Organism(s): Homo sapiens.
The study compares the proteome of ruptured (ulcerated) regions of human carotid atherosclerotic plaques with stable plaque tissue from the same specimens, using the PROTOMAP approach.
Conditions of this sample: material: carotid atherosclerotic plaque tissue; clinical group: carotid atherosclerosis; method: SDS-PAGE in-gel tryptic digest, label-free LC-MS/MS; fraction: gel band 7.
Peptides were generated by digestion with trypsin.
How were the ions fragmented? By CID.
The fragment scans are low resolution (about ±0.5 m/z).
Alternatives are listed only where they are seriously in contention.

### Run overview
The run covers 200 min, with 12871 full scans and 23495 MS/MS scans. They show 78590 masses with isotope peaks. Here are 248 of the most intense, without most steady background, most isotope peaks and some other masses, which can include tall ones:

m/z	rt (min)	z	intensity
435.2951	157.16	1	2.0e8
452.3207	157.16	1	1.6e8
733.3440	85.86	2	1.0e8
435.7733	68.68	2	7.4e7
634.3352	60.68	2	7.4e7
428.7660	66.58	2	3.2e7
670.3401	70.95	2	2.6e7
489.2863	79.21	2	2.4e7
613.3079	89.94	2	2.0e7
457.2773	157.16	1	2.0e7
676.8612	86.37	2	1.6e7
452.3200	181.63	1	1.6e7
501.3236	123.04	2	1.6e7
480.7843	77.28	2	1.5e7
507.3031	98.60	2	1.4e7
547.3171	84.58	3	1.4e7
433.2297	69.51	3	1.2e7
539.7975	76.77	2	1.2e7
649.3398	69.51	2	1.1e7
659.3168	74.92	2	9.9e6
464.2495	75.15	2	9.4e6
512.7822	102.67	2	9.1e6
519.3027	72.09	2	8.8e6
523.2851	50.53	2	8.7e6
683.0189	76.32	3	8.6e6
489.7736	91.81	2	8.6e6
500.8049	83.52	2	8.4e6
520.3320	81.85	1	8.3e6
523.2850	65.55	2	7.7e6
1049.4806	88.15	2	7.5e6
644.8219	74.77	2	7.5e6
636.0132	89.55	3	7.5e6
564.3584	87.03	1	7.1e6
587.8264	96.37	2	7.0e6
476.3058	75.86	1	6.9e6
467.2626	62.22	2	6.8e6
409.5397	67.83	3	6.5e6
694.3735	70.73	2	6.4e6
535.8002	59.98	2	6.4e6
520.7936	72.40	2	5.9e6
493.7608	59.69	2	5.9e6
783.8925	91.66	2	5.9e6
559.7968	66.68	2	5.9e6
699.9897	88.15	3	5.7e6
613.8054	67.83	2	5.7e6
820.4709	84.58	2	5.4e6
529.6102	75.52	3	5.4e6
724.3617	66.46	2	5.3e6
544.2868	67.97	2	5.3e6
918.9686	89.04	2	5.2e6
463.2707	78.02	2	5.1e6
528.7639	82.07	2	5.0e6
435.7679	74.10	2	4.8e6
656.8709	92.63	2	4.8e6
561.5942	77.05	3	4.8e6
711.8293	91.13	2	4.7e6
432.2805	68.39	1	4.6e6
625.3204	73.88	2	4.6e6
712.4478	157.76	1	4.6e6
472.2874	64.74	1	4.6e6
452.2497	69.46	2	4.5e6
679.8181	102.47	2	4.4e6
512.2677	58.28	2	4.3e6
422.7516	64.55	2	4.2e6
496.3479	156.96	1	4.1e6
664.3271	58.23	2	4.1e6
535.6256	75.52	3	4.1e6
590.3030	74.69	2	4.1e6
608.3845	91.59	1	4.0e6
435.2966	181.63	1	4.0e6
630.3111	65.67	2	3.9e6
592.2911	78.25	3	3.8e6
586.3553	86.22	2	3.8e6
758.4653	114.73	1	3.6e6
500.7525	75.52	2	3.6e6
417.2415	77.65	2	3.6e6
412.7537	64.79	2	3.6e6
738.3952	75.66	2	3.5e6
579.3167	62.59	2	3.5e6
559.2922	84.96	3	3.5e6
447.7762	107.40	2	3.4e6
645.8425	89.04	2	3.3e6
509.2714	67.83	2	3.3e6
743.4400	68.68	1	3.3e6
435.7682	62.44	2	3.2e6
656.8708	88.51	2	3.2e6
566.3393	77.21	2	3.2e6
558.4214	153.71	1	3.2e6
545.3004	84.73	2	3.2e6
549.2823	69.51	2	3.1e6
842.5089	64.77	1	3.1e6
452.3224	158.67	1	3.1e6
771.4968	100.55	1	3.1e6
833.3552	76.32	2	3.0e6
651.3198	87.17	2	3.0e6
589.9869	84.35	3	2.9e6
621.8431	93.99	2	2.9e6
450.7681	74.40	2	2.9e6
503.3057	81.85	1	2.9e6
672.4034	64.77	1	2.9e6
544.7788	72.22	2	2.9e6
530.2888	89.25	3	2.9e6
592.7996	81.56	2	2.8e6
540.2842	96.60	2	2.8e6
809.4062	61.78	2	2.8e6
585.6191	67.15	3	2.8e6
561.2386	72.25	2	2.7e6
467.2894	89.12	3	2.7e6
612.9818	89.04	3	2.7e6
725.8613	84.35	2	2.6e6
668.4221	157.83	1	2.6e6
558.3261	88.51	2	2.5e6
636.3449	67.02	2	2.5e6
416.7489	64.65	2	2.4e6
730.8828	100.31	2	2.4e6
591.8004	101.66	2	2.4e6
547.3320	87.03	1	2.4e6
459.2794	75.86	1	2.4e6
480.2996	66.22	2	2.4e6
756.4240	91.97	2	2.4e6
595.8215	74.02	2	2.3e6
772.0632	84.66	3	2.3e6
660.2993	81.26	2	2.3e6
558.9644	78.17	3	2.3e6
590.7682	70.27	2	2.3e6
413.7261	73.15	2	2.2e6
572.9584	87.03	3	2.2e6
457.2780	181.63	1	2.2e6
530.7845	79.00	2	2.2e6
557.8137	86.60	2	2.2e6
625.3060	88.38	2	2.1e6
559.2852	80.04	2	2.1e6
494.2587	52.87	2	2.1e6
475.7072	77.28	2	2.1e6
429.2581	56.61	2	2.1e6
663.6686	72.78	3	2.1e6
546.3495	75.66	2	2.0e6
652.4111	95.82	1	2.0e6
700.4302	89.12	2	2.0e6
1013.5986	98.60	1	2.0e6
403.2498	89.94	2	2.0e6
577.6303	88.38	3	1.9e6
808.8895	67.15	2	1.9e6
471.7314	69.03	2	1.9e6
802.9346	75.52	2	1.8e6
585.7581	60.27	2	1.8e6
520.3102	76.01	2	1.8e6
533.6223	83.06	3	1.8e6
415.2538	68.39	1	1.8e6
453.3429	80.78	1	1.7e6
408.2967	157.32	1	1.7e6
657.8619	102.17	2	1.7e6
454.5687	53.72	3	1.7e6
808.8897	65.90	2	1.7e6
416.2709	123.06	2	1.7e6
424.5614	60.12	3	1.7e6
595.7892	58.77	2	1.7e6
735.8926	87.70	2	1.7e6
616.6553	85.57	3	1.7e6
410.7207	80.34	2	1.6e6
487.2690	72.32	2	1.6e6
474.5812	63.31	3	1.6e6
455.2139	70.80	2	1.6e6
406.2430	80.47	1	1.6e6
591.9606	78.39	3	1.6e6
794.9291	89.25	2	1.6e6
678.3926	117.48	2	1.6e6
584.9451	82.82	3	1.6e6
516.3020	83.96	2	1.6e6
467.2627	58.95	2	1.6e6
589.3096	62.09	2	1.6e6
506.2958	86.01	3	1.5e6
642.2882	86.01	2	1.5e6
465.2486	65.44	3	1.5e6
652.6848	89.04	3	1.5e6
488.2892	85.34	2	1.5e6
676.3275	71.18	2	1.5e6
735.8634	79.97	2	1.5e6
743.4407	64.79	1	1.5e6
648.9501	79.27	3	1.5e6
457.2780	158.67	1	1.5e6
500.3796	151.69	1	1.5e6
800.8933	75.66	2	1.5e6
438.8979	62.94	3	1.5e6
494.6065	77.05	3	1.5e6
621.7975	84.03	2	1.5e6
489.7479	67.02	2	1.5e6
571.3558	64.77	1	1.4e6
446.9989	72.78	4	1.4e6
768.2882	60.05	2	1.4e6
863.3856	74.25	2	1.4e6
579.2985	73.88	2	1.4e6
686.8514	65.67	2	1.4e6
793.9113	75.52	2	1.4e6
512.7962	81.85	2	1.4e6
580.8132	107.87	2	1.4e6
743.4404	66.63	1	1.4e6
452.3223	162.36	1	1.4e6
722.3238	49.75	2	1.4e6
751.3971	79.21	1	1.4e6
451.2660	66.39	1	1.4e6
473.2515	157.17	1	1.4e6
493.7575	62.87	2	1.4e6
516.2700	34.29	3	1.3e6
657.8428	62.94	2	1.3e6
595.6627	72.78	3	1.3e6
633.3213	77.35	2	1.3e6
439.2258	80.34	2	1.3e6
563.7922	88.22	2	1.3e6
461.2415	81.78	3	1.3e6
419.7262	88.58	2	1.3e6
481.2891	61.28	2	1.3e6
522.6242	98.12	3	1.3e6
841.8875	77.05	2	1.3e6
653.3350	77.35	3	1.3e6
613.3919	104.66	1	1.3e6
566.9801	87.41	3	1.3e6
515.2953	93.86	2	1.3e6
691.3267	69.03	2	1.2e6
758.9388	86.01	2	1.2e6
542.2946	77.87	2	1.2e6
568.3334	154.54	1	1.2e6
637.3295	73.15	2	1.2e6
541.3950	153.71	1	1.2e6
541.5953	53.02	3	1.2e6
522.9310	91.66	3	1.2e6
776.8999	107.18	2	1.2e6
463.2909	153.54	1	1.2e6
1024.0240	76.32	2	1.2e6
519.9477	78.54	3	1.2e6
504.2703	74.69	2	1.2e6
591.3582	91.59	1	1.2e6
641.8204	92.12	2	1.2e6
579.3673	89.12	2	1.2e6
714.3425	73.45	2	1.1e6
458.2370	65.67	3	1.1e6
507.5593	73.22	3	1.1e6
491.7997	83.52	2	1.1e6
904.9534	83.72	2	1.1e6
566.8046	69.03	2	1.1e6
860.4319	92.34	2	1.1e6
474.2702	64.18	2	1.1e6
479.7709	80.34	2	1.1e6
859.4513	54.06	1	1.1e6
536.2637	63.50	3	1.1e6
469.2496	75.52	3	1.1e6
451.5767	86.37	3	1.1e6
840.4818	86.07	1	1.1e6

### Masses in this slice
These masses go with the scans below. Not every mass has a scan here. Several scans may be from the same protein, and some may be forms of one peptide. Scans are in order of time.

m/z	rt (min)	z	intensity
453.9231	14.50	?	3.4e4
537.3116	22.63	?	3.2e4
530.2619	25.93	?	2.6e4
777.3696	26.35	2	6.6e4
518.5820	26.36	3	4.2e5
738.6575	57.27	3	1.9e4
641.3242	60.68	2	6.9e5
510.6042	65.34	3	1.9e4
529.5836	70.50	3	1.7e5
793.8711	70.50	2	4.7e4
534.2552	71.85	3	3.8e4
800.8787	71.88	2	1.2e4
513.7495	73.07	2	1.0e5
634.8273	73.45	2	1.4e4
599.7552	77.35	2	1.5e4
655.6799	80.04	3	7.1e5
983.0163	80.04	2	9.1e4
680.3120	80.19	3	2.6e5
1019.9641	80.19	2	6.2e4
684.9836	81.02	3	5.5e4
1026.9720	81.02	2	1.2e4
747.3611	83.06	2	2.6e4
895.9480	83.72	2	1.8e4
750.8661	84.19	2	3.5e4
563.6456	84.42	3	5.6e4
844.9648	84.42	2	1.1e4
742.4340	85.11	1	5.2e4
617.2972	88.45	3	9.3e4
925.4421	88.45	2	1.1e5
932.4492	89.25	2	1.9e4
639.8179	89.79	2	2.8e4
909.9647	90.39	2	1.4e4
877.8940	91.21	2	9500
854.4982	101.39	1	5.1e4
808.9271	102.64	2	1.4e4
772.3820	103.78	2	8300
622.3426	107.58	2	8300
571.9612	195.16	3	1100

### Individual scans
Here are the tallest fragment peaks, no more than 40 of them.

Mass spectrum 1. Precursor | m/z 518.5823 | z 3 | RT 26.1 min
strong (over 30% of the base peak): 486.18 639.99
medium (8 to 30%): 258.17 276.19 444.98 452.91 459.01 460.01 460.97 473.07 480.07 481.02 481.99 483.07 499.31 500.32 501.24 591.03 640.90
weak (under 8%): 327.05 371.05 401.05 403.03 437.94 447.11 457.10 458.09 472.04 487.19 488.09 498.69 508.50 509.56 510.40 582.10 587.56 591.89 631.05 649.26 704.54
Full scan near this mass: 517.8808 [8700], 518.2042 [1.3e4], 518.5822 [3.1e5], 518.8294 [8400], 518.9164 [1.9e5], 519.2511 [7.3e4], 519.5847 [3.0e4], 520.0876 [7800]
Best hit: AWNSVRMASSGMTR
P(correct): 0.85
Fragment assignments:
258.17	b2
276.19	y2
459.01	b8 2+ or b4
498.69	y9 2+
639.99	b12 2+

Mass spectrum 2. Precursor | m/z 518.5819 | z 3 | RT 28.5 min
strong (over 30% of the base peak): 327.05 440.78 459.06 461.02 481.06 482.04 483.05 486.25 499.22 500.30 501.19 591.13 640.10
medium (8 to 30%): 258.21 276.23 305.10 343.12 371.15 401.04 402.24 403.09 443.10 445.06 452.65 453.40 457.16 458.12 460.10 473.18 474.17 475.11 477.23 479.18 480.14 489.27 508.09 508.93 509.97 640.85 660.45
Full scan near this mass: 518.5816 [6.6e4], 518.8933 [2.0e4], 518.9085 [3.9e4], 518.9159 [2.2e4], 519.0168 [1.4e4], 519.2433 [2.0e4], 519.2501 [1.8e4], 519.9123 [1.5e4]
Best hit: AWNSVRMASSGMTR
P(correct): 0.40
Fragment assignments:
258.21	b2
276.23	y2
459.06	b8 2+ or b4
499.22	y9 2+
640.10	b12 2+

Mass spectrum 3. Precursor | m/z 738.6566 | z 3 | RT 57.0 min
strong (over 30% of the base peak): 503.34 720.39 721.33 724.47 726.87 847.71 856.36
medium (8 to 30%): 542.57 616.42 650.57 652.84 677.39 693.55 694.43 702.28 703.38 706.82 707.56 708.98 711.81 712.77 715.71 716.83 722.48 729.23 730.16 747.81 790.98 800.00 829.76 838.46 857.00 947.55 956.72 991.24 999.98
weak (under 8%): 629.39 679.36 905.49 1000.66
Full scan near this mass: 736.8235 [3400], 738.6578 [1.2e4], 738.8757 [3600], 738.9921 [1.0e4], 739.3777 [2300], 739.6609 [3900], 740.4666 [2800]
Best hit: not identified

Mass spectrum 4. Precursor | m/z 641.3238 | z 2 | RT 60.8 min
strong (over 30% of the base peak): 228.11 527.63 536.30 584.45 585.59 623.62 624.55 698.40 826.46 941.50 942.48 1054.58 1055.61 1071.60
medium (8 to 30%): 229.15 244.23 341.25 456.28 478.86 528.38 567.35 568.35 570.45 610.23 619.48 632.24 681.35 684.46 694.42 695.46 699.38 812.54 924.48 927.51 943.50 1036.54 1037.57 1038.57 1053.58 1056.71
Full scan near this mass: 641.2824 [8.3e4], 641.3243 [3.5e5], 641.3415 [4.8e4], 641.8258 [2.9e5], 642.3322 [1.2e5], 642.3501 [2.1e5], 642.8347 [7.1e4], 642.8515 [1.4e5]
Best hit: EVPEENKPPSR
P(correct): 0.99
Fragment assignments:
229.15	b2
244.23	y2-H2O
341.25	y3-H2O
456.28	y4
478.86	y8 2+
527.63	y9 2+
567.35	y5-NH3
584.45	y5
632.24	precursor-H2O 2+
681.35	b6-NH3
698.40	y6 or b6
826.46	b7
1036.54	y9-NH3
1037.57	y9-NH3 isotope
1053.58	y9

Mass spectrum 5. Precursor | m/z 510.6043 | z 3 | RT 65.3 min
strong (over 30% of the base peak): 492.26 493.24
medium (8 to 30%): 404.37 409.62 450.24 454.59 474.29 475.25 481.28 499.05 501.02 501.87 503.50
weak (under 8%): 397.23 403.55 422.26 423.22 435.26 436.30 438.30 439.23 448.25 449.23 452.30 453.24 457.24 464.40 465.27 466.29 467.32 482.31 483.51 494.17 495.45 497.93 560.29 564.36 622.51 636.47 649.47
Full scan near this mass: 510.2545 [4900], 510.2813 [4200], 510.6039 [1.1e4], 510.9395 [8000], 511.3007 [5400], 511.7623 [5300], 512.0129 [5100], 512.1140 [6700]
Best hit: AKIPLVTNEEC[Carbamidomethyl]QK
P(correct): 0.90
Fragment assignments:
404.37	y6 2+
435.26	y3
454.59	y7 2+
622.51	b6

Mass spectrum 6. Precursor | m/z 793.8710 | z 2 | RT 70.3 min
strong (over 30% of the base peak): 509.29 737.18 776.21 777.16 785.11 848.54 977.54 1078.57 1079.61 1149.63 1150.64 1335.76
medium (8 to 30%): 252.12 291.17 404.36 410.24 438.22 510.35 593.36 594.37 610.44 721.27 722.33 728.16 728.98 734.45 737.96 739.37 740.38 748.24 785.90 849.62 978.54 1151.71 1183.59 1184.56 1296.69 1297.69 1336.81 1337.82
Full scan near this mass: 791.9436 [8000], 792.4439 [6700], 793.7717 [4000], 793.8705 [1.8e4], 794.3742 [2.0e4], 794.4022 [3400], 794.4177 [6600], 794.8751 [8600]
Best hit: GGHWATEGC[Carbamidomethyl]QVLGSK
P(correct): 0.99
Fragment assignments:
252.12	b3
291.17	y3
404.36	y4
410.24	a4
438.22	b4
509.29	b5
510.35	b5 isotope
593.36	b6-NH3
610.44	b6
737.18	y13 2+
739.37	b7
740.38	b7 isotope
785.11	precursor-H2O 2+
848.54	y8
849.62	y8 isotope
977.54	y9
978.54	y9 isotope
1078.57	y10
1079.61	y10 isotope
1149.63	y11
1150.64	y11 isotope
1183.59	b11
1184.56	b11 isotope
1296.69	b12
1297.69	b12 isotope
1335.76	y12
1336.81	y12 isotope

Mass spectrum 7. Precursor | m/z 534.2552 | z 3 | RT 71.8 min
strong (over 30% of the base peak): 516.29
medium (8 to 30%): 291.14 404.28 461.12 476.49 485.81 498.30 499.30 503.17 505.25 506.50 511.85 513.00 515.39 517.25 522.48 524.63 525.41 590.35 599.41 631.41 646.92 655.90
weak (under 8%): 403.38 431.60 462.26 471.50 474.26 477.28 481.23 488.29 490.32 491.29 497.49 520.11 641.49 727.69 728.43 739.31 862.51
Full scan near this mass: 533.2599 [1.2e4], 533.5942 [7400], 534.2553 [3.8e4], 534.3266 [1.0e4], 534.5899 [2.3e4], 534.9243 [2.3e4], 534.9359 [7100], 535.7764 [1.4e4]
Against scan 6, the neutral mass is about 14.02 Da heavier. Shared peaks include that scan's b7, y3 and y4. Moved by the same mass: scan 6's y8 to 862.51.
Best hit: GGHWATEGC[Propionamide]QVLGSK
P(correct): 0.90
Fragment assignments:
291.14	y3
403.38	y7 2+
404.28	y4
431.60	y8 2+
481.23	a5
485.81	b9 2+
491.29	b5-H2O
503.17	y5
515.39	y14 3+
590.35	b11-H2O 2+
599.41	b11 2+
631.41	y6
646.92	b12-H2O 2+
655.90	b12 2+
739.31	b7
862.51	y8

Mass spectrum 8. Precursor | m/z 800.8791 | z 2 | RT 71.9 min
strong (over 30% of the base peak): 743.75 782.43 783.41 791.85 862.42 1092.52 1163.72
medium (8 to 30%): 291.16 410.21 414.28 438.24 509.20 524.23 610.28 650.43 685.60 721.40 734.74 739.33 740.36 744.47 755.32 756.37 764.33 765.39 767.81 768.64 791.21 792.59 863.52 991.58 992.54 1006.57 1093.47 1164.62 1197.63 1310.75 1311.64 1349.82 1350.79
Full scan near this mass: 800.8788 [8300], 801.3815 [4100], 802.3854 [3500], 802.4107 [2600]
The same neutral mass as scan 7, at another charge and at about the same time. Shared peaks include scan 7's b7, y3 and y8.
Best hit: GGHWATEGC[Propionamide]QVLGSK
P(correct): 0.65
Fragment assignments:
291.16	y3
410.21	a4
438.24	b4
509.20	b5
610.28	b6
721.40	b7-H2O
739.33	b7
740.36	b7 isotope
743.75	y13 2+
791.85	precursor-H2O 2+
862.42	y8
863.52	y8 isotope
991.58	y9
992.54	y9 isotope
1092.52	y10
1093.47	y10 isotope
1163.72	y11
1164.62	y11 isotope
1197.63	b11
1310.75	b12
1311.64	b12 isotope
1349.82	y12

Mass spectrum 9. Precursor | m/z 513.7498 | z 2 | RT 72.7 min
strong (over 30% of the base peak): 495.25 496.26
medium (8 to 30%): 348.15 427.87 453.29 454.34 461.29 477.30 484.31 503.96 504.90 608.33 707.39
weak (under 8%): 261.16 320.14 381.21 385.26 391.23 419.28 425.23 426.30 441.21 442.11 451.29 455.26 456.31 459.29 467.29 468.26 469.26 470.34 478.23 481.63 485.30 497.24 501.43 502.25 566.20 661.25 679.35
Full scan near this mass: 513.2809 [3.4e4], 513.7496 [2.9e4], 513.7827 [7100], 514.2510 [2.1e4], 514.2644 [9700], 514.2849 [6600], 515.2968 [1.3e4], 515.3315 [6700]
Best hit: N[Deamidated]GFVM[Oxidation]LSNK
P(correct): 0.99
Fragment assignments:
261.16	y2
320.14	b3
348.15	y3
391.23	a4
419.28	b4
427.87	y7 2+
461.29	y4
504.90	precursor-H2O 2+
566.20	b5
608.33	y5
661.25	b6-H2O
679.35	b6
707.39	y6

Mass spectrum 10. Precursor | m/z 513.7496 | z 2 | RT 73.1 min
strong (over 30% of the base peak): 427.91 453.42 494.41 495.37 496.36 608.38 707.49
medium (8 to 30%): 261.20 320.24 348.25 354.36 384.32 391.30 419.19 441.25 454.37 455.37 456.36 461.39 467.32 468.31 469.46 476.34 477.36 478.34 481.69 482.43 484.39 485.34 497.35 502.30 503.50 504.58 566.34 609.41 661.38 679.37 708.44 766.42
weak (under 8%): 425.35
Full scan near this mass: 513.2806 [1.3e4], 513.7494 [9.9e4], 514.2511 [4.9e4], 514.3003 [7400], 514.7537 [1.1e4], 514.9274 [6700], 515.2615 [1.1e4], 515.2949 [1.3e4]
Same precursor as scan 9 and at about the same time. The peaks in common include that scan's b5, b6, y2, y3, y4, y5, y6 and y7 2+.
Best hit: N[Deamidated]GFVM[Oxidation]LSNK
P(correct): 0.99
Fragment assignments:
261.20	y2
320.24	b3
348.25	y3
354.36	y6 2+
391.30	a4
419.19	b4
427.91	y7 2+
461.39	y4
566.34	b5
608.38	y5
609.41	y5 isotope
661.38	b6-H2O
679.37	b6
707.49	y6
708.44	y6 isotope
766.42	b7

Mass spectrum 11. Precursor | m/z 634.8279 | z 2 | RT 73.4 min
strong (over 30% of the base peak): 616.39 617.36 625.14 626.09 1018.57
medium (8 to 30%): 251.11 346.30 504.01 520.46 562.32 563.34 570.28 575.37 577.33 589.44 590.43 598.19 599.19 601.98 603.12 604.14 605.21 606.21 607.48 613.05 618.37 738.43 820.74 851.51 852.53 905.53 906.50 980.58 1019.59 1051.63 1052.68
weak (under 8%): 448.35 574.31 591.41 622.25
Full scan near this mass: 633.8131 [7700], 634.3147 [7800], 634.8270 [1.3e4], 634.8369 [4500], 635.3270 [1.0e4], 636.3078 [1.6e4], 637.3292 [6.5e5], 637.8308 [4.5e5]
Best hit: HLIGGLDDVSN[Deamidated]K
P(correct): 0.95
Fragment assignments:
251.11	b2
346.30	b3-H2O
448.35	y4
563.34	y5
574.31	b6-NH3
626.09	precursor-H2O 2+
905.53	y9
906.50	y9 isotope
1018.57	y10
1019.59	y10 isotope

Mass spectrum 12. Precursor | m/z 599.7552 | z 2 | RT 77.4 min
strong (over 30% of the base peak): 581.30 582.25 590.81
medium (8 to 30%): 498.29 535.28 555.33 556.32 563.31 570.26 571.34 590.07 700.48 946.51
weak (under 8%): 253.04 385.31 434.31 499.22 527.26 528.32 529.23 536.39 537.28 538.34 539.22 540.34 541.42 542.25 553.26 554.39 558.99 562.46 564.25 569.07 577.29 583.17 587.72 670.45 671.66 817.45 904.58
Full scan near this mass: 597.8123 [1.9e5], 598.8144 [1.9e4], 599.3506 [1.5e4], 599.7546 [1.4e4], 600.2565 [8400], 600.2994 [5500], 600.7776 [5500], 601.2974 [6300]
Best hit: [Formyl]-QRIDEFESM[Oxidation]
P(correct): 0.40
Fragment assignments:
253.04	y2
529.23	y4
590.81	precursor-H2O 2+
670.45	b5
817.45	b6
946.51	b7

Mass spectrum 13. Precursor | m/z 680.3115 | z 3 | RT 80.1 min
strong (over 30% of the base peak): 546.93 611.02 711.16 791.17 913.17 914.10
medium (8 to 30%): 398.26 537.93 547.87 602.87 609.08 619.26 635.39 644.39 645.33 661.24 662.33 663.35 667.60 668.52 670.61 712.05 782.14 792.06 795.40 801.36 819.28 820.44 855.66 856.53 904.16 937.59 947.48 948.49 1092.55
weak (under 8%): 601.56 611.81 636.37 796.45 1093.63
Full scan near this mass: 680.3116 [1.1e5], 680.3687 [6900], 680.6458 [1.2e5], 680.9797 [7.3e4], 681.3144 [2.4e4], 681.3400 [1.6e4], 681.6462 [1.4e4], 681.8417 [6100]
Best hit: DVDEC[Carbamidomethyl]SLKPSIC[Carbamidomethyl]GTAVC[Carbamidomethyl]K
P(correct): 0.99
Fragment assignments:
398.26	y7 2+
537.93	y10-H2O 2+
546.93	y10 2+
611.02	y11 2+
619.26	b5
635.39	y6
636.37	y6 isotope
667.60	y12 2+
711.16	y13 2+
782.14	b14 2+ or y14-H2O 2+
791.17	y14 2+
795.40	y7
796.45	y7 isotope
801.36	b7-H2O
819.28	b7
820.44	b7 isotope
855.66	y15 2+
913.17	y16 2+
947.48	b8
948.49	b8 isotope
1092.55	y10
1093.63	y10 isotope

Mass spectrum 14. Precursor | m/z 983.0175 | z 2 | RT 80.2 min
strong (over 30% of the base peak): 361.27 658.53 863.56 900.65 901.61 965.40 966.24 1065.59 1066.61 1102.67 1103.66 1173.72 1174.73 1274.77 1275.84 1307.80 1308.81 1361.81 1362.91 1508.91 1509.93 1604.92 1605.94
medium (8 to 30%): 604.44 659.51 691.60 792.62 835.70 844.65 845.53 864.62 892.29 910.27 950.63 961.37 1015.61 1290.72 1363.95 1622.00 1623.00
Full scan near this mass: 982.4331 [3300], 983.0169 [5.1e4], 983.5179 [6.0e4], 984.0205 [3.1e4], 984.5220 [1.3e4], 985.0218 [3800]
Best hit: KSQIFSTASDNQPTVTIK
P(correct): 0.99
Fragment assignments:
361.27	y3
604.44	b5
658.53	y6
659.51	y6 isotope
691.60	b6
792.62	b7
835.70	a8
844.65	b16-H2O 2+
863.56	b8
864.62	b8 isotope
900.65	y8
901.61	y8 isotope
910.27	b17 2+ or y17-H2O 2+
950.63	b9
1015.61	y9
1065.59	b10
1066.61	b10 isotope
1102.67	y10
1103.66	y10 isotope
1173.72	y11
1174.73	y11 isotope
1274.77	y12
1275.84	y12 isotope
1290.72	b12-NH3
1307.80	b12
1308.81	b12 isotope
1361.81	y13
1362.91	y13 isotope
1508.91	y14
1509.93	y14 isotope
1604.92	b15
1605.94	b15 isotope
1622.00	y15
1623.00	y15 isotope

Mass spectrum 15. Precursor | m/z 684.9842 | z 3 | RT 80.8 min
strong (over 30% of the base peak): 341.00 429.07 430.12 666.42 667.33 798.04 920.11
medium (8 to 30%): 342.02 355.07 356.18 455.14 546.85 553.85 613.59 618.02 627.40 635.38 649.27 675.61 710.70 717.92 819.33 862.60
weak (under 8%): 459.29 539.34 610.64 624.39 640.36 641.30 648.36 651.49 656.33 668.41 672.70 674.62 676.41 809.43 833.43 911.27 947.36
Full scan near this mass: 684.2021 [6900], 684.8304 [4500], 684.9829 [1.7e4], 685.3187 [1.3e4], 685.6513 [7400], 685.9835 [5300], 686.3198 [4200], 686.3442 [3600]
Relative to scan 13, the neutral mass is about 14.02 Da heavier. Shared peaks include that scan's b7, b8 and y6. Moved by the same mass, divided by the ion's charge: that scan's y7 to 809.43, y10 2+ to 553.85, y11 2+ to 618.02, y12 2+ to 674.62, y13 2+ to 717.92.
Best hit: DVDEC[Carbamidomethyl]SLKPSIC[Propionamide]GTAVC[Carbamidomethyl]K
P(correct): 0.70
Fragment assignments:
553.85	y10 2+
618.02	y11 2+
635.38	y6
674.62	y12 2+
717.92	y13 2+
798.04	y14 2+
809.43	y7
819.33	b7
862.60	y15 2+
920.11	y16 2+
947.36	b8

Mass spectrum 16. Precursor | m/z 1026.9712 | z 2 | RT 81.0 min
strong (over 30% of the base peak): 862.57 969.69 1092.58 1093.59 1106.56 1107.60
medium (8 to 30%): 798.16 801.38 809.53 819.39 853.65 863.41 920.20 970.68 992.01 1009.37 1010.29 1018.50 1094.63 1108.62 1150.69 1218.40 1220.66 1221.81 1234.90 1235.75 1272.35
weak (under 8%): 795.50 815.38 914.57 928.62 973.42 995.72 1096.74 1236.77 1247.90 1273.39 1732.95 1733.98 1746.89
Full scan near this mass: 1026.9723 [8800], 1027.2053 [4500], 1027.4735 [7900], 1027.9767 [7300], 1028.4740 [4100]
Relative to scan 13, the neutral mass is about 14.02 Da heavier. The peaks in common include that scan's b7. Shifted by that mass, divided by the ion's charge: scan 13's y7 to 809.53, y10 to 1106.56, y14 2+ to 798.16, y15 2+ to 862.57, y16 2+ to 920.20.
Best hit: DVDEC[Carbamidomethyl]SLKPSIC[Propionamide]GTAVC[Carbamidomethyl]K
P(correct): 0.70
Fragment assignments:
798.16	y14 2+
801.38	b7-H2O
809.53	y7
819.39	b7
853.65	y15-H2O 2+
862.57	y15 2+
920.20	y16 2+
969.69	y17 2+
1009.37	y9
1010.29	y9 isotope
1106.56	y10
1107.60	y10 isotope
1234.90	y11
1235.75	y11 isotope
1746.89	b16

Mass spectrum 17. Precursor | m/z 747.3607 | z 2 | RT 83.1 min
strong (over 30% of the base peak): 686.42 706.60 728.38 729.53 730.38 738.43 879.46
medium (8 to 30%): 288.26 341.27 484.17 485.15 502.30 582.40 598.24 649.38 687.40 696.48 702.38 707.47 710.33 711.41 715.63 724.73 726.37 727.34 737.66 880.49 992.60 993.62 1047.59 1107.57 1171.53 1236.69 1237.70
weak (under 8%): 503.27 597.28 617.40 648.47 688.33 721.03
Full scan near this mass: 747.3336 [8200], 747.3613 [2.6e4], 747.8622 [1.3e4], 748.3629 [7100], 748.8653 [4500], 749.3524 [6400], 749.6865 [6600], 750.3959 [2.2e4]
Best hit: QEEDLETM[Oxidation]TILR
P(correct): 0.99
Fragment assignments:
288.26	y2
484.17	b4-H2O
485.15	b4-NH3
502.30	b4 or y4
597.28	b5-H2O
598.24	b5-NH3
649.38	y5
726.37	b6-H2O
727.34	b6-NH3
738.43	precursor-H2O 2+
879.46	y7
880.49	y7 isotope
992.60	y8
993.62	y8 isotope
1107.57	y9
1236.69	y10
1237.70	y10 isotope

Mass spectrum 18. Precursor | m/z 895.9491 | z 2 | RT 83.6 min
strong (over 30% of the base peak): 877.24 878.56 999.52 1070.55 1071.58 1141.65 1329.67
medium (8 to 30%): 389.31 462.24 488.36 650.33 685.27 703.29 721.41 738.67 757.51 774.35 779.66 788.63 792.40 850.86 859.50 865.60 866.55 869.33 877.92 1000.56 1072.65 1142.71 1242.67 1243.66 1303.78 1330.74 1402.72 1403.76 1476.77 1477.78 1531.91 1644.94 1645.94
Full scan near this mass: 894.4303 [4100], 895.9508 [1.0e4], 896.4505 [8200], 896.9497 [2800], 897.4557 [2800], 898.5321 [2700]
Best hit: SQVFSTAADGQT[Dehydrated]QVEIK
P(correct): 0.55
Alternative assignments: SQVFSTAAD[Dehydrated]GQTQVEIK (0.30)
Fragment assignments for the leading candidate:
389.31	y3
462.24	b4
488.36	y4
650.33	b6
703.29	b7-H2O
721.41	b7
774.35	b8-H2O
779.66	y15-H2O 2+
788.63	y15 2+
792.40	b8
999.52	y9
1000.56	y9 isotope
1070.55	y10
1071.58	y10 isotope
1141.65	y11
1142.71	y11 isotope
1242.67	y12
1243.66	y12 isotope
1329.67	y13
1330.74	y13 isotope
1402.72	b14
1403.76	b14 isotope
1476.77	y14
1477.78	y14 isotope
1644.94	b16
1645.94	b16 isotope

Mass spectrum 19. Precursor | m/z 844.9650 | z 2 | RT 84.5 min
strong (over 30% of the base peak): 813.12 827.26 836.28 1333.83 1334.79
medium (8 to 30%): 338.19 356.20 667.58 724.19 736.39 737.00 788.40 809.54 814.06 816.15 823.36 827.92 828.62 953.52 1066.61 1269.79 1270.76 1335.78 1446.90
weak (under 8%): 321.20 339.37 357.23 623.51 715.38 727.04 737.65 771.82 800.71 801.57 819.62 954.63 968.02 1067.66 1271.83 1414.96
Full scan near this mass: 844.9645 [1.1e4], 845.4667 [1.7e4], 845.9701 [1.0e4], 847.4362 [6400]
Best hit: NKLPGLITSM[Oxidation]ETIGAK
P(correct): 0.90
Fragment assignments:
338.19	b3-H2O
356.20	b3
357.23	b3 isotope
623.51	b6
667.58	y13 2+
724.19	y14 2+
736.39	b7
788.40	y15 2+
809.54	a8
819.62	b8-H2O
836.28	precursor-H2O 2+
953.52	y9
954.63	y9 isotope
1066.61	y10
1067.66	y10 isotope
1333.83	y13
1334.79	y13 isotope
1414.96	b13
1446.90	y14

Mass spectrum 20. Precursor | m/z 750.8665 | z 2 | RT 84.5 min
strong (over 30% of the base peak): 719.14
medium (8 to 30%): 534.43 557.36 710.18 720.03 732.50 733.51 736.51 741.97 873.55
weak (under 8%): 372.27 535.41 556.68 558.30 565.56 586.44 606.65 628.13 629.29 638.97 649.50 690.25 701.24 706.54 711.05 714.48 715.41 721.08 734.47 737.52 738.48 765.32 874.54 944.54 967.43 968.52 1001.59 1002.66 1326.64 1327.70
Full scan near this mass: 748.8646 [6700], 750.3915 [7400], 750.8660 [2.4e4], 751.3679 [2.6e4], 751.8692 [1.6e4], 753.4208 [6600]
Best hit: [Gln->pyro-Glu]-QIM[Oxidation]QGAHSDFIVR
P(correct): 0.99
Fragment assignments:
372.27	b3
534.43	y4
535.41	y4 isotope
557.36	b5
558.30	b5 isotope
565.56	y10 2+
638.97	y11 2+
649.50	y5
736.51	y6
737.52	y6 isotope
741.97	precursor-H2O 2+
765.32	b7
873.55	y7
874.54	y7 isotope
944.54	y8
967.43	b9
968.52	b9 isotope
1001.59	y9
1002.66	y9 isotope
1326.64	b12
1327.70	b12 isotope

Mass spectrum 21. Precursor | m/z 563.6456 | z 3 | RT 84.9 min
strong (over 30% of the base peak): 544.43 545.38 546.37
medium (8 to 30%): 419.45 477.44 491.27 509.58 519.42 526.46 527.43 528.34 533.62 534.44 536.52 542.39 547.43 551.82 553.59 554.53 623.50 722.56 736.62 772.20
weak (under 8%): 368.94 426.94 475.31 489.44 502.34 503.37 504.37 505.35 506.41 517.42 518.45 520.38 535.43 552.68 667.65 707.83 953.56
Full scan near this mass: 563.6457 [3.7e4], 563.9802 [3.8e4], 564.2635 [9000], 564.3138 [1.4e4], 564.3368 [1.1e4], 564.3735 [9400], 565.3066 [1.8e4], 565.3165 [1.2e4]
The same neutral mass as scan 19, at another charge and at about the same time. Shared peaks include scan 19's b6, y9 and y13 2+.
Best hit: NKLPGLITSM[Oxidation]ETIGAK
P(correct): 0.99
Fragment assignments:
368.94	b7 2+
419.45	b8 2+
426.94	y8 2+
477.44	y9 2+
489.44	y5
527.43	b10-H2O 2+
536.52	b10 2+
623.50	b6
667.65	y13 2+
736.62	b7 or b14 2+
772.20	b15 2+
953.56	y9

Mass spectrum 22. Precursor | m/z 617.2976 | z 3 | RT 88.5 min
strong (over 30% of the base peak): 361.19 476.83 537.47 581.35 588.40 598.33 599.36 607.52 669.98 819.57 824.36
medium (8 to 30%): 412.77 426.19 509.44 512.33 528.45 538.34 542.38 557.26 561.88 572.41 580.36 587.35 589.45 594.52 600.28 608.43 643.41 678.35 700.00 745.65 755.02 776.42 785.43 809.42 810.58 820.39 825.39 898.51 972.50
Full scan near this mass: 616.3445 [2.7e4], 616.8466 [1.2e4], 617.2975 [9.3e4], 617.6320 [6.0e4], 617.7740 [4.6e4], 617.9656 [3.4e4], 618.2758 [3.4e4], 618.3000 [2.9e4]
Best hit: VIEGLDTGLQGM[Oxidation]C[Carbamidomethyl]VGER
P(correct): 0.99
Fragment assignments:
361.19	y3
412.77	y7 2+
476.83	y8 2+
512.33	b5
542.38	b11 2+
561.88	y10 2+
669.98	y12 2+
745.65	b14 2+
755.02	y14 2+
785.43	b8
819.57	y15 2+
824.36	y7
825.39	y7 isotope
898.51	b9

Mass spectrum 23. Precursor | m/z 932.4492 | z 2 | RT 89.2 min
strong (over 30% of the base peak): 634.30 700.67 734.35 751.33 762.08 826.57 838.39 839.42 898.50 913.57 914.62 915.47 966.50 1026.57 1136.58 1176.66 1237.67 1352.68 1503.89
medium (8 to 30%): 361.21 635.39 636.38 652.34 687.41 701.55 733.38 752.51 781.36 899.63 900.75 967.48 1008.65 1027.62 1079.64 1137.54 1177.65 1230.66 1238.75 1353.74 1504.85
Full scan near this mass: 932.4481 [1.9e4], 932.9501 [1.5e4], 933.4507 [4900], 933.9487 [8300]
Compared with scan 22, the neutral mass is about 14.01 Da heavier. Recurring here: scan 22's b9 and y3. Moved by the same mass, divided by the ion's charge: that scan's y7 to 838.39, y14 2+ to 762.08, y15 2+ to 826.57.
Best hit: VIEGLDTGLQGM[Oxidation]C[Propionamide]VGER
P(correct): 0.75
Fragment assignments:
361.21	y3
634.30	y5
635.39	y5 isotope
733.38	y13 2+
762.08	y14 2+
781.36	y6
826.57	y15 2+
838.39	y7
839.42	y7 isotope
898.50	b9
899.63	b9 isotope
966.50	y8
967.48	y8 isotope
1008.65	b10-H2O
1026.57	b10
1027.62	b10 isotope
1079.64	y9
1136.58	y10
1137.54	y10 isotope
1230.66	b12
1237.67	y11
1238.75	y11 isotope
1352.68	y12
1353.74	y12 isotope
1503.89	b14
1504.85	b14 isotope

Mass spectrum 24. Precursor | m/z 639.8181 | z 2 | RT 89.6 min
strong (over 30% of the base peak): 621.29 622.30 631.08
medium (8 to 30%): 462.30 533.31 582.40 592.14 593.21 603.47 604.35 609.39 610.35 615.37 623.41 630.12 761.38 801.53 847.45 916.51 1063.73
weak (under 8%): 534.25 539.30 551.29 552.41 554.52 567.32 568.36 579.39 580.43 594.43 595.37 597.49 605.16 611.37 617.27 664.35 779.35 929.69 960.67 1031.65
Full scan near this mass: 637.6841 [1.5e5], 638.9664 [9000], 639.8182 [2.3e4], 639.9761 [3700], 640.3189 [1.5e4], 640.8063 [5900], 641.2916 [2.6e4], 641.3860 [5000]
Best hit: SC[Carbamidomethyl]ALSNLAC[Propionamide]IR
P(correct): 0.40
Fragment assignments:
462.30	y3
533.31	y4
615.37	b6-H2O
631.08	precursor-H2O 2+
847.45	y7
960.67	y8
1031.65	y9

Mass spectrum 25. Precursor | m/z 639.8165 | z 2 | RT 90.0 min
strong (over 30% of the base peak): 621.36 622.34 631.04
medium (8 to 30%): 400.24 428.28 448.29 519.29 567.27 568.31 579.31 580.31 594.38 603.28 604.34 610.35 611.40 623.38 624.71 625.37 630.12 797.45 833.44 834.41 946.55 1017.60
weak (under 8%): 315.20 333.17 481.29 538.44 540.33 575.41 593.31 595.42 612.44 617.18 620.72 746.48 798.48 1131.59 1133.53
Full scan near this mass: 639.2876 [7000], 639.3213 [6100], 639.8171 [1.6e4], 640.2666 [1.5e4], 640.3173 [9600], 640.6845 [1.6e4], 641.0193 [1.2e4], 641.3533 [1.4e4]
Best hit: SC[Propionamide]ALSNLAC[Carbamidomethyl]IR
P(correct): 0.75
Fragment assignments:
315.20	b3-H2O
333.17	b3
428.28	b4-H2O
448.29	y3
519.29	y4
631.04	precursor-H2O 2+
746.48	y6
833.44	y7
834.41	y7 isotope
946.55	y8
1017.60	y9

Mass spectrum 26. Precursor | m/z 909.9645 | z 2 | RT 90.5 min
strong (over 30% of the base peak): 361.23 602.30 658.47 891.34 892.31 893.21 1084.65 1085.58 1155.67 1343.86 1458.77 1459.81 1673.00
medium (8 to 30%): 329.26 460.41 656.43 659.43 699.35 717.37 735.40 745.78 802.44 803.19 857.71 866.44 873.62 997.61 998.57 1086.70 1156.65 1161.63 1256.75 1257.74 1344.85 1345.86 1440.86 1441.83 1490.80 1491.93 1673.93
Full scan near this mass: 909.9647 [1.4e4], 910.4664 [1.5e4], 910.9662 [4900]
Against scan 14, the neutral mass is about 146.11 Da lighter. Shared peaks include scan 14's y3 and y6. Moved by the same mass: that scan's b12 to 1161.63 (b11 here), b15 to 1458.77 (b14 here).
Best hit: SQIFSTASD[Dehydrated]NQPTVTIK
P(correct): 0.75
Alternative assignments: SQIFSTAS[Dehydrated]DNQPTVTIK (0.10)
Fragment assignments for the leading candidate:
329.26	b3
361.23	y3
460.41	y4
658.47	y6
659.43	y6 isotope
717.37	b7-H2O
735.40	b7
802.44	y15 2+
857.71	y16-H2O 2+
866.44	y16 2+
997.61	y9
998.57	y9 isotope
1084.65	y10
1085.58	y10 isotope
1155.67	y11
1156.65	y11 isotope
1161.63	b11
1256.75	y12
1257.74	y12 isotope
1343.86	y13
1344.85	y13 isotope
1440.86	b14-H2O
1458.77	b14
1459.81	b14 isotope
1490.80	y14
1491.93	y14 isotope
1673.00	b16
1673.93	b16 isotope

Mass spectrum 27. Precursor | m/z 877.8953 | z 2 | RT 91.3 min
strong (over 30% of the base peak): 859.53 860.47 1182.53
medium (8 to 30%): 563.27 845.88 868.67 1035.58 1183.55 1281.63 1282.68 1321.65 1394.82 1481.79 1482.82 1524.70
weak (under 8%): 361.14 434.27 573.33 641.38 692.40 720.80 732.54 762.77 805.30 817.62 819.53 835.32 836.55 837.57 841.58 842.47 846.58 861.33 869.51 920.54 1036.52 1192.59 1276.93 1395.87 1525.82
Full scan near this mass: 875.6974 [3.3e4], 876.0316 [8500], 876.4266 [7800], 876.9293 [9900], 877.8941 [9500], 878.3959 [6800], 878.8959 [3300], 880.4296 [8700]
Best hit: C[Carbamidomethyl]LSLVM[Oxidation]DDEIESEAK
P(correct): 0.99
Fragment assignments:
361.14	b3
434.27	y4
563.27	y5
573.33	b5
641.38	y11 2+
692.40	a6
732.54	y13-H2O 2+
805.30	y7
817.62	b7-H2O
835.32	b7
868.67	precursor-H2O 2+
920.54	y8
1035.58	y9
1036.52	y9 isotope
1182.53	y10
1183.55	y10 isotope
1192.59	b10
1281.63	y11
1282.68	y11 isotope
1321.65	b11
1394.82	y12
1395.87	y12 isotope
1481.79	y13
1482.82	y13 isotope

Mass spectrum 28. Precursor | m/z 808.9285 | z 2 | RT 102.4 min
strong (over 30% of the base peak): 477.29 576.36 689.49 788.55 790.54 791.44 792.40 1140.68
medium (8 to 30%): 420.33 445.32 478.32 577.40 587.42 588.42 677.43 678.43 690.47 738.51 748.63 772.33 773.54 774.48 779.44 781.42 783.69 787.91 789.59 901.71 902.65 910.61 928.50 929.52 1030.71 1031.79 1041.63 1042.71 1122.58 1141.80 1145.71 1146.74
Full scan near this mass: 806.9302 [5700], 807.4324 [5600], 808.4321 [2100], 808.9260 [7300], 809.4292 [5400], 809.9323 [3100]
Best hit: [Formyl]-KSDIDEIVLVGGSTR
P(correct): 0.50
Alternative assignments: KS[Formyl]DIDEIVLVGGSTR (0.20); K[Formyl]SDIDEIVLVGGSTR (0.15)
Fragment assignments for the leading candidate:
420.33	y4
477.29	y5
478.32	y5 isotope
576.36	y6
577.40	y6 isotope
587.42	b5
689.49	y7
690.47	y7 isotope
788.55	y8
789.59	y8 isotope
901.71	y9
902.65	y9 isotope
910.61	b8-H2O
928.50	b8
929.52	b8 isotope
1030.71	y10
1031.79	y10 isotope
1041.63	b9
1042.71	b9 isotope
1122.58	b10-H2O
1140.68	b10
1141.80	b10 isotope
1145.71	y11
1146.74	y11 isotope

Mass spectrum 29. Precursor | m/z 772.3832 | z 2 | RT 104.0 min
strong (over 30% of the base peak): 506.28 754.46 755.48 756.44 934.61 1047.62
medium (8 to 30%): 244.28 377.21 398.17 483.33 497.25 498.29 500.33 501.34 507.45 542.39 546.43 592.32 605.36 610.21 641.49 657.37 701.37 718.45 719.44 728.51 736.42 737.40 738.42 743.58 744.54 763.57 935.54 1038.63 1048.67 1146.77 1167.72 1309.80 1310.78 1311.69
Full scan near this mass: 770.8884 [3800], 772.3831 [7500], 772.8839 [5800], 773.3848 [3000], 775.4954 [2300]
Best hit: SM[Oxidation]YVLSELVETEK
P(correct): 0.99
Fragment assignments:
377.21	y3
398.17	b3
497.25	b4
506.28	y4
507.45	y4 isotope
592.32	b5-H2O
605.36	y5
610.21	b5
701.37	y6-NH3
718.45	y6
719.44	y6 isotope
763.57	precursor-H2O 2+
934.61	y8
935.54	y8 isotope
1038.63	b9
1047.62	y9
1048.67	y9 isotope
1146.77	y10
1167.72	b10
1309.80	y11
1310.78	y11 isotope

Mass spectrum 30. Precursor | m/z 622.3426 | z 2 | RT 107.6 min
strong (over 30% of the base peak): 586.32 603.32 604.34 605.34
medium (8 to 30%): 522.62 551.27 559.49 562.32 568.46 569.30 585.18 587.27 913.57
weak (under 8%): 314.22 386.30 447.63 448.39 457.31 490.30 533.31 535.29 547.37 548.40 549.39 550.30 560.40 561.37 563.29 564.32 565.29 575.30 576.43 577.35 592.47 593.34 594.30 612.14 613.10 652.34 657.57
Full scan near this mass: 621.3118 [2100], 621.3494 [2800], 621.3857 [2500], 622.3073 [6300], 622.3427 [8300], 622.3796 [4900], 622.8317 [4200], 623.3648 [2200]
Best hit: SSRHLAAFINK
P(correct): 0.60
Fragment assignments:
314.22	b3-NH3
457.31	y8 2+
535.29	y9 2+
575.30	y5-NH3
592.47	y5
652.34	b6
913.57	y8

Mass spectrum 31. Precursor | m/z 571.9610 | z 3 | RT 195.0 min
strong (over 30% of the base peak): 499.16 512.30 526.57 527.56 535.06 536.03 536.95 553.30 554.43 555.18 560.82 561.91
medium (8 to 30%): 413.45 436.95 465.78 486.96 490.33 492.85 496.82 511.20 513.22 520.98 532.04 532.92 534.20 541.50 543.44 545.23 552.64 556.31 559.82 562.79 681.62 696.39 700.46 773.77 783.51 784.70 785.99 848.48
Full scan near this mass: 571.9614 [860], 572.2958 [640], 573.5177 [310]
Best hit: VIEGKNSSAVEQDHAK isolated at M+2
P(correct): 0.35
Alternative assignments: RWTLGGM[Oxidation]VNRQHSR (0.10)
Fragment assignments for the leading candidate:
492.85	y9 2+
499.16	b14 3+
783.51	b15 2+

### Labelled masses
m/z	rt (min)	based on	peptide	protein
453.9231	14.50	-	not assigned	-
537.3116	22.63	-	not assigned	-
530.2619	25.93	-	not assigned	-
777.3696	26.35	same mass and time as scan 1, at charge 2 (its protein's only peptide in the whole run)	AWNSVRMASSGMTR	DHRS4 (rests on one peptide)
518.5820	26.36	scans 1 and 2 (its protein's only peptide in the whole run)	AWNSVRMASSGMTR	DHRS4 (rests on one peptide)
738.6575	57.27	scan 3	not assigned	-
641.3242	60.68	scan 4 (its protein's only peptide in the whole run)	EVPEENKPPSR	SLC38A10 (rests on one peptide)
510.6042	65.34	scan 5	AKIPLVTNEEC[Carbamidomethyl]QK	F11
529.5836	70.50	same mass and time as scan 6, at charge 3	GGHWATEGC[Carbamidomethyl]QVLGSK	ADGRE5
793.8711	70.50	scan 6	GGHWATEGC[Carbamidomethyl]QVLGSK	ADGRE5
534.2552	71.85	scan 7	GGHWATEGC[Propionamide]QVLGSK	ADGRE5
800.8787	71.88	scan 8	GGHWATEGC[Propionamide]QVLGSK (uncertain)	ADGRE5, if the peptide is right
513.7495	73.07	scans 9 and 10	N[Deamidated]GFVM[Oxidation]LSNK	PROS1
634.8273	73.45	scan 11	HLIGGLDDVSN[Deamidated]K	PRKG1
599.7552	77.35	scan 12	[Formyl]-QRIDEFESM[Oxidation] (only a guess)	MSN (or a close relative), if the peptide is right
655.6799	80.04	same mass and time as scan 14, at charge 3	KSQIFSTASDNQPTVTIK	HSPA5
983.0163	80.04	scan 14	KSQIFSTASDNQPTVTIK	HSPA5
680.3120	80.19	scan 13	DVDEC[Carbamidomethyl]SLKPSIC[Carbamidomethyl]GTAVC[Carbamidomethyl]K	PROS1
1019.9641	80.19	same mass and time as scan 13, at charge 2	DVDEC[Carbamidomethyl]SLKPSIC[Carbamidomethyl]GTAVC[Carbamidomethyl]K	PROS1
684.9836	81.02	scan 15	DVDEC[Carbamidomethyl]SLKPSIC[Propionamide]GTAVC[Carbamidomethyl]K (uncertain)	PROS1, if the peptide is right
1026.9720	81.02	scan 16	DVDEC[Carbamidomethyl]SLKPSIC[Propionamide]GTAVC[Carbamidomethyl]K (uncertain)	PROS1, if the peptide is right
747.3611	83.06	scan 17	QEEDLETM[Oxidation]TILR	OPTN
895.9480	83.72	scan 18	SQVFSTAADGQT[Dehydrated]QVEIK (site uncertain)	HSPA9
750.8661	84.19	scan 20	[Gln->pyro-Glu]-QIM[Oxidation]QGAHSDFIVR	PRKG1
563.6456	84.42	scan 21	NKLPGLITSM[Oxidation]ETIGAK	EXOC7
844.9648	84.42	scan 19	NKLPGLITSM[Oxidation]ETIGAK	EXOC7
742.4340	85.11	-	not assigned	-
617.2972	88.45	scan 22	VIEGLDTGLQGM[Oxidation]C[Carbamidomethyl]VGER	FKBP10
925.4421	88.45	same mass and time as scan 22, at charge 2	VIEGLDTGLQGM[Oxidation]C[Carbamidomethyl]VGER	FKBP10
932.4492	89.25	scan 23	VIEGLDTGLQGM[Oxidation]C[Propionamide]VGER (uncertain)	FKBP10, if the peptide is right
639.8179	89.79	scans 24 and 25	SC[Propionamide]ALSNLAC[Carbamidomethyl]IR (uncertain)	F11, if the peptide is right
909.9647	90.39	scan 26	SQIFSTASD[Dehydrated]NQPTVTIK (site uncertain)	HSPA5
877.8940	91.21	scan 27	C[Carbamidomethyl]LSLVM[Oxidation]DDEIESEAK	NEXN
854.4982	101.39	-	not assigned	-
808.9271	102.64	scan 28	[Formyl]-KSDIDEIVLVGGSTR (site uncertain)	HSPA5
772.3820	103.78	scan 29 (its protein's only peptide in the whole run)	SM[Oxidation]YVLSELVETEK	ARHGEF25 (rests on one peptide)
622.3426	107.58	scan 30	SSRHLAAFINK (uncertain)	-
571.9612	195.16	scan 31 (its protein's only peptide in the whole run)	VIEGKNSSAVEQDHAK isolated at M+2 (only a guess)	CDKN2AIP, if the peptide is right (rests on one peptide)

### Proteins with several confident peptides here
- Scans 9, 10 and 13: 2 peptides of Vitamin K-dependent protein S (PROS1, P07225). These scans cover residues 188-196 and 201-218 of its 676 residues. Scans 15 and 16 may belong here too.
- Scans 11 and 20: 2 peptides of cGMP-dependent protein kinase 1 (PRKG1, Q13976). These scans cover residues 323-334 and 411-423 of its 671 residues.
- Scans 14, 26 and 28: 3 peptides of Endoplasmic reticulum chaperone BiP (HSPA5, P11021). These scans cover residues 353-367 and 447-464 of its 654 residues.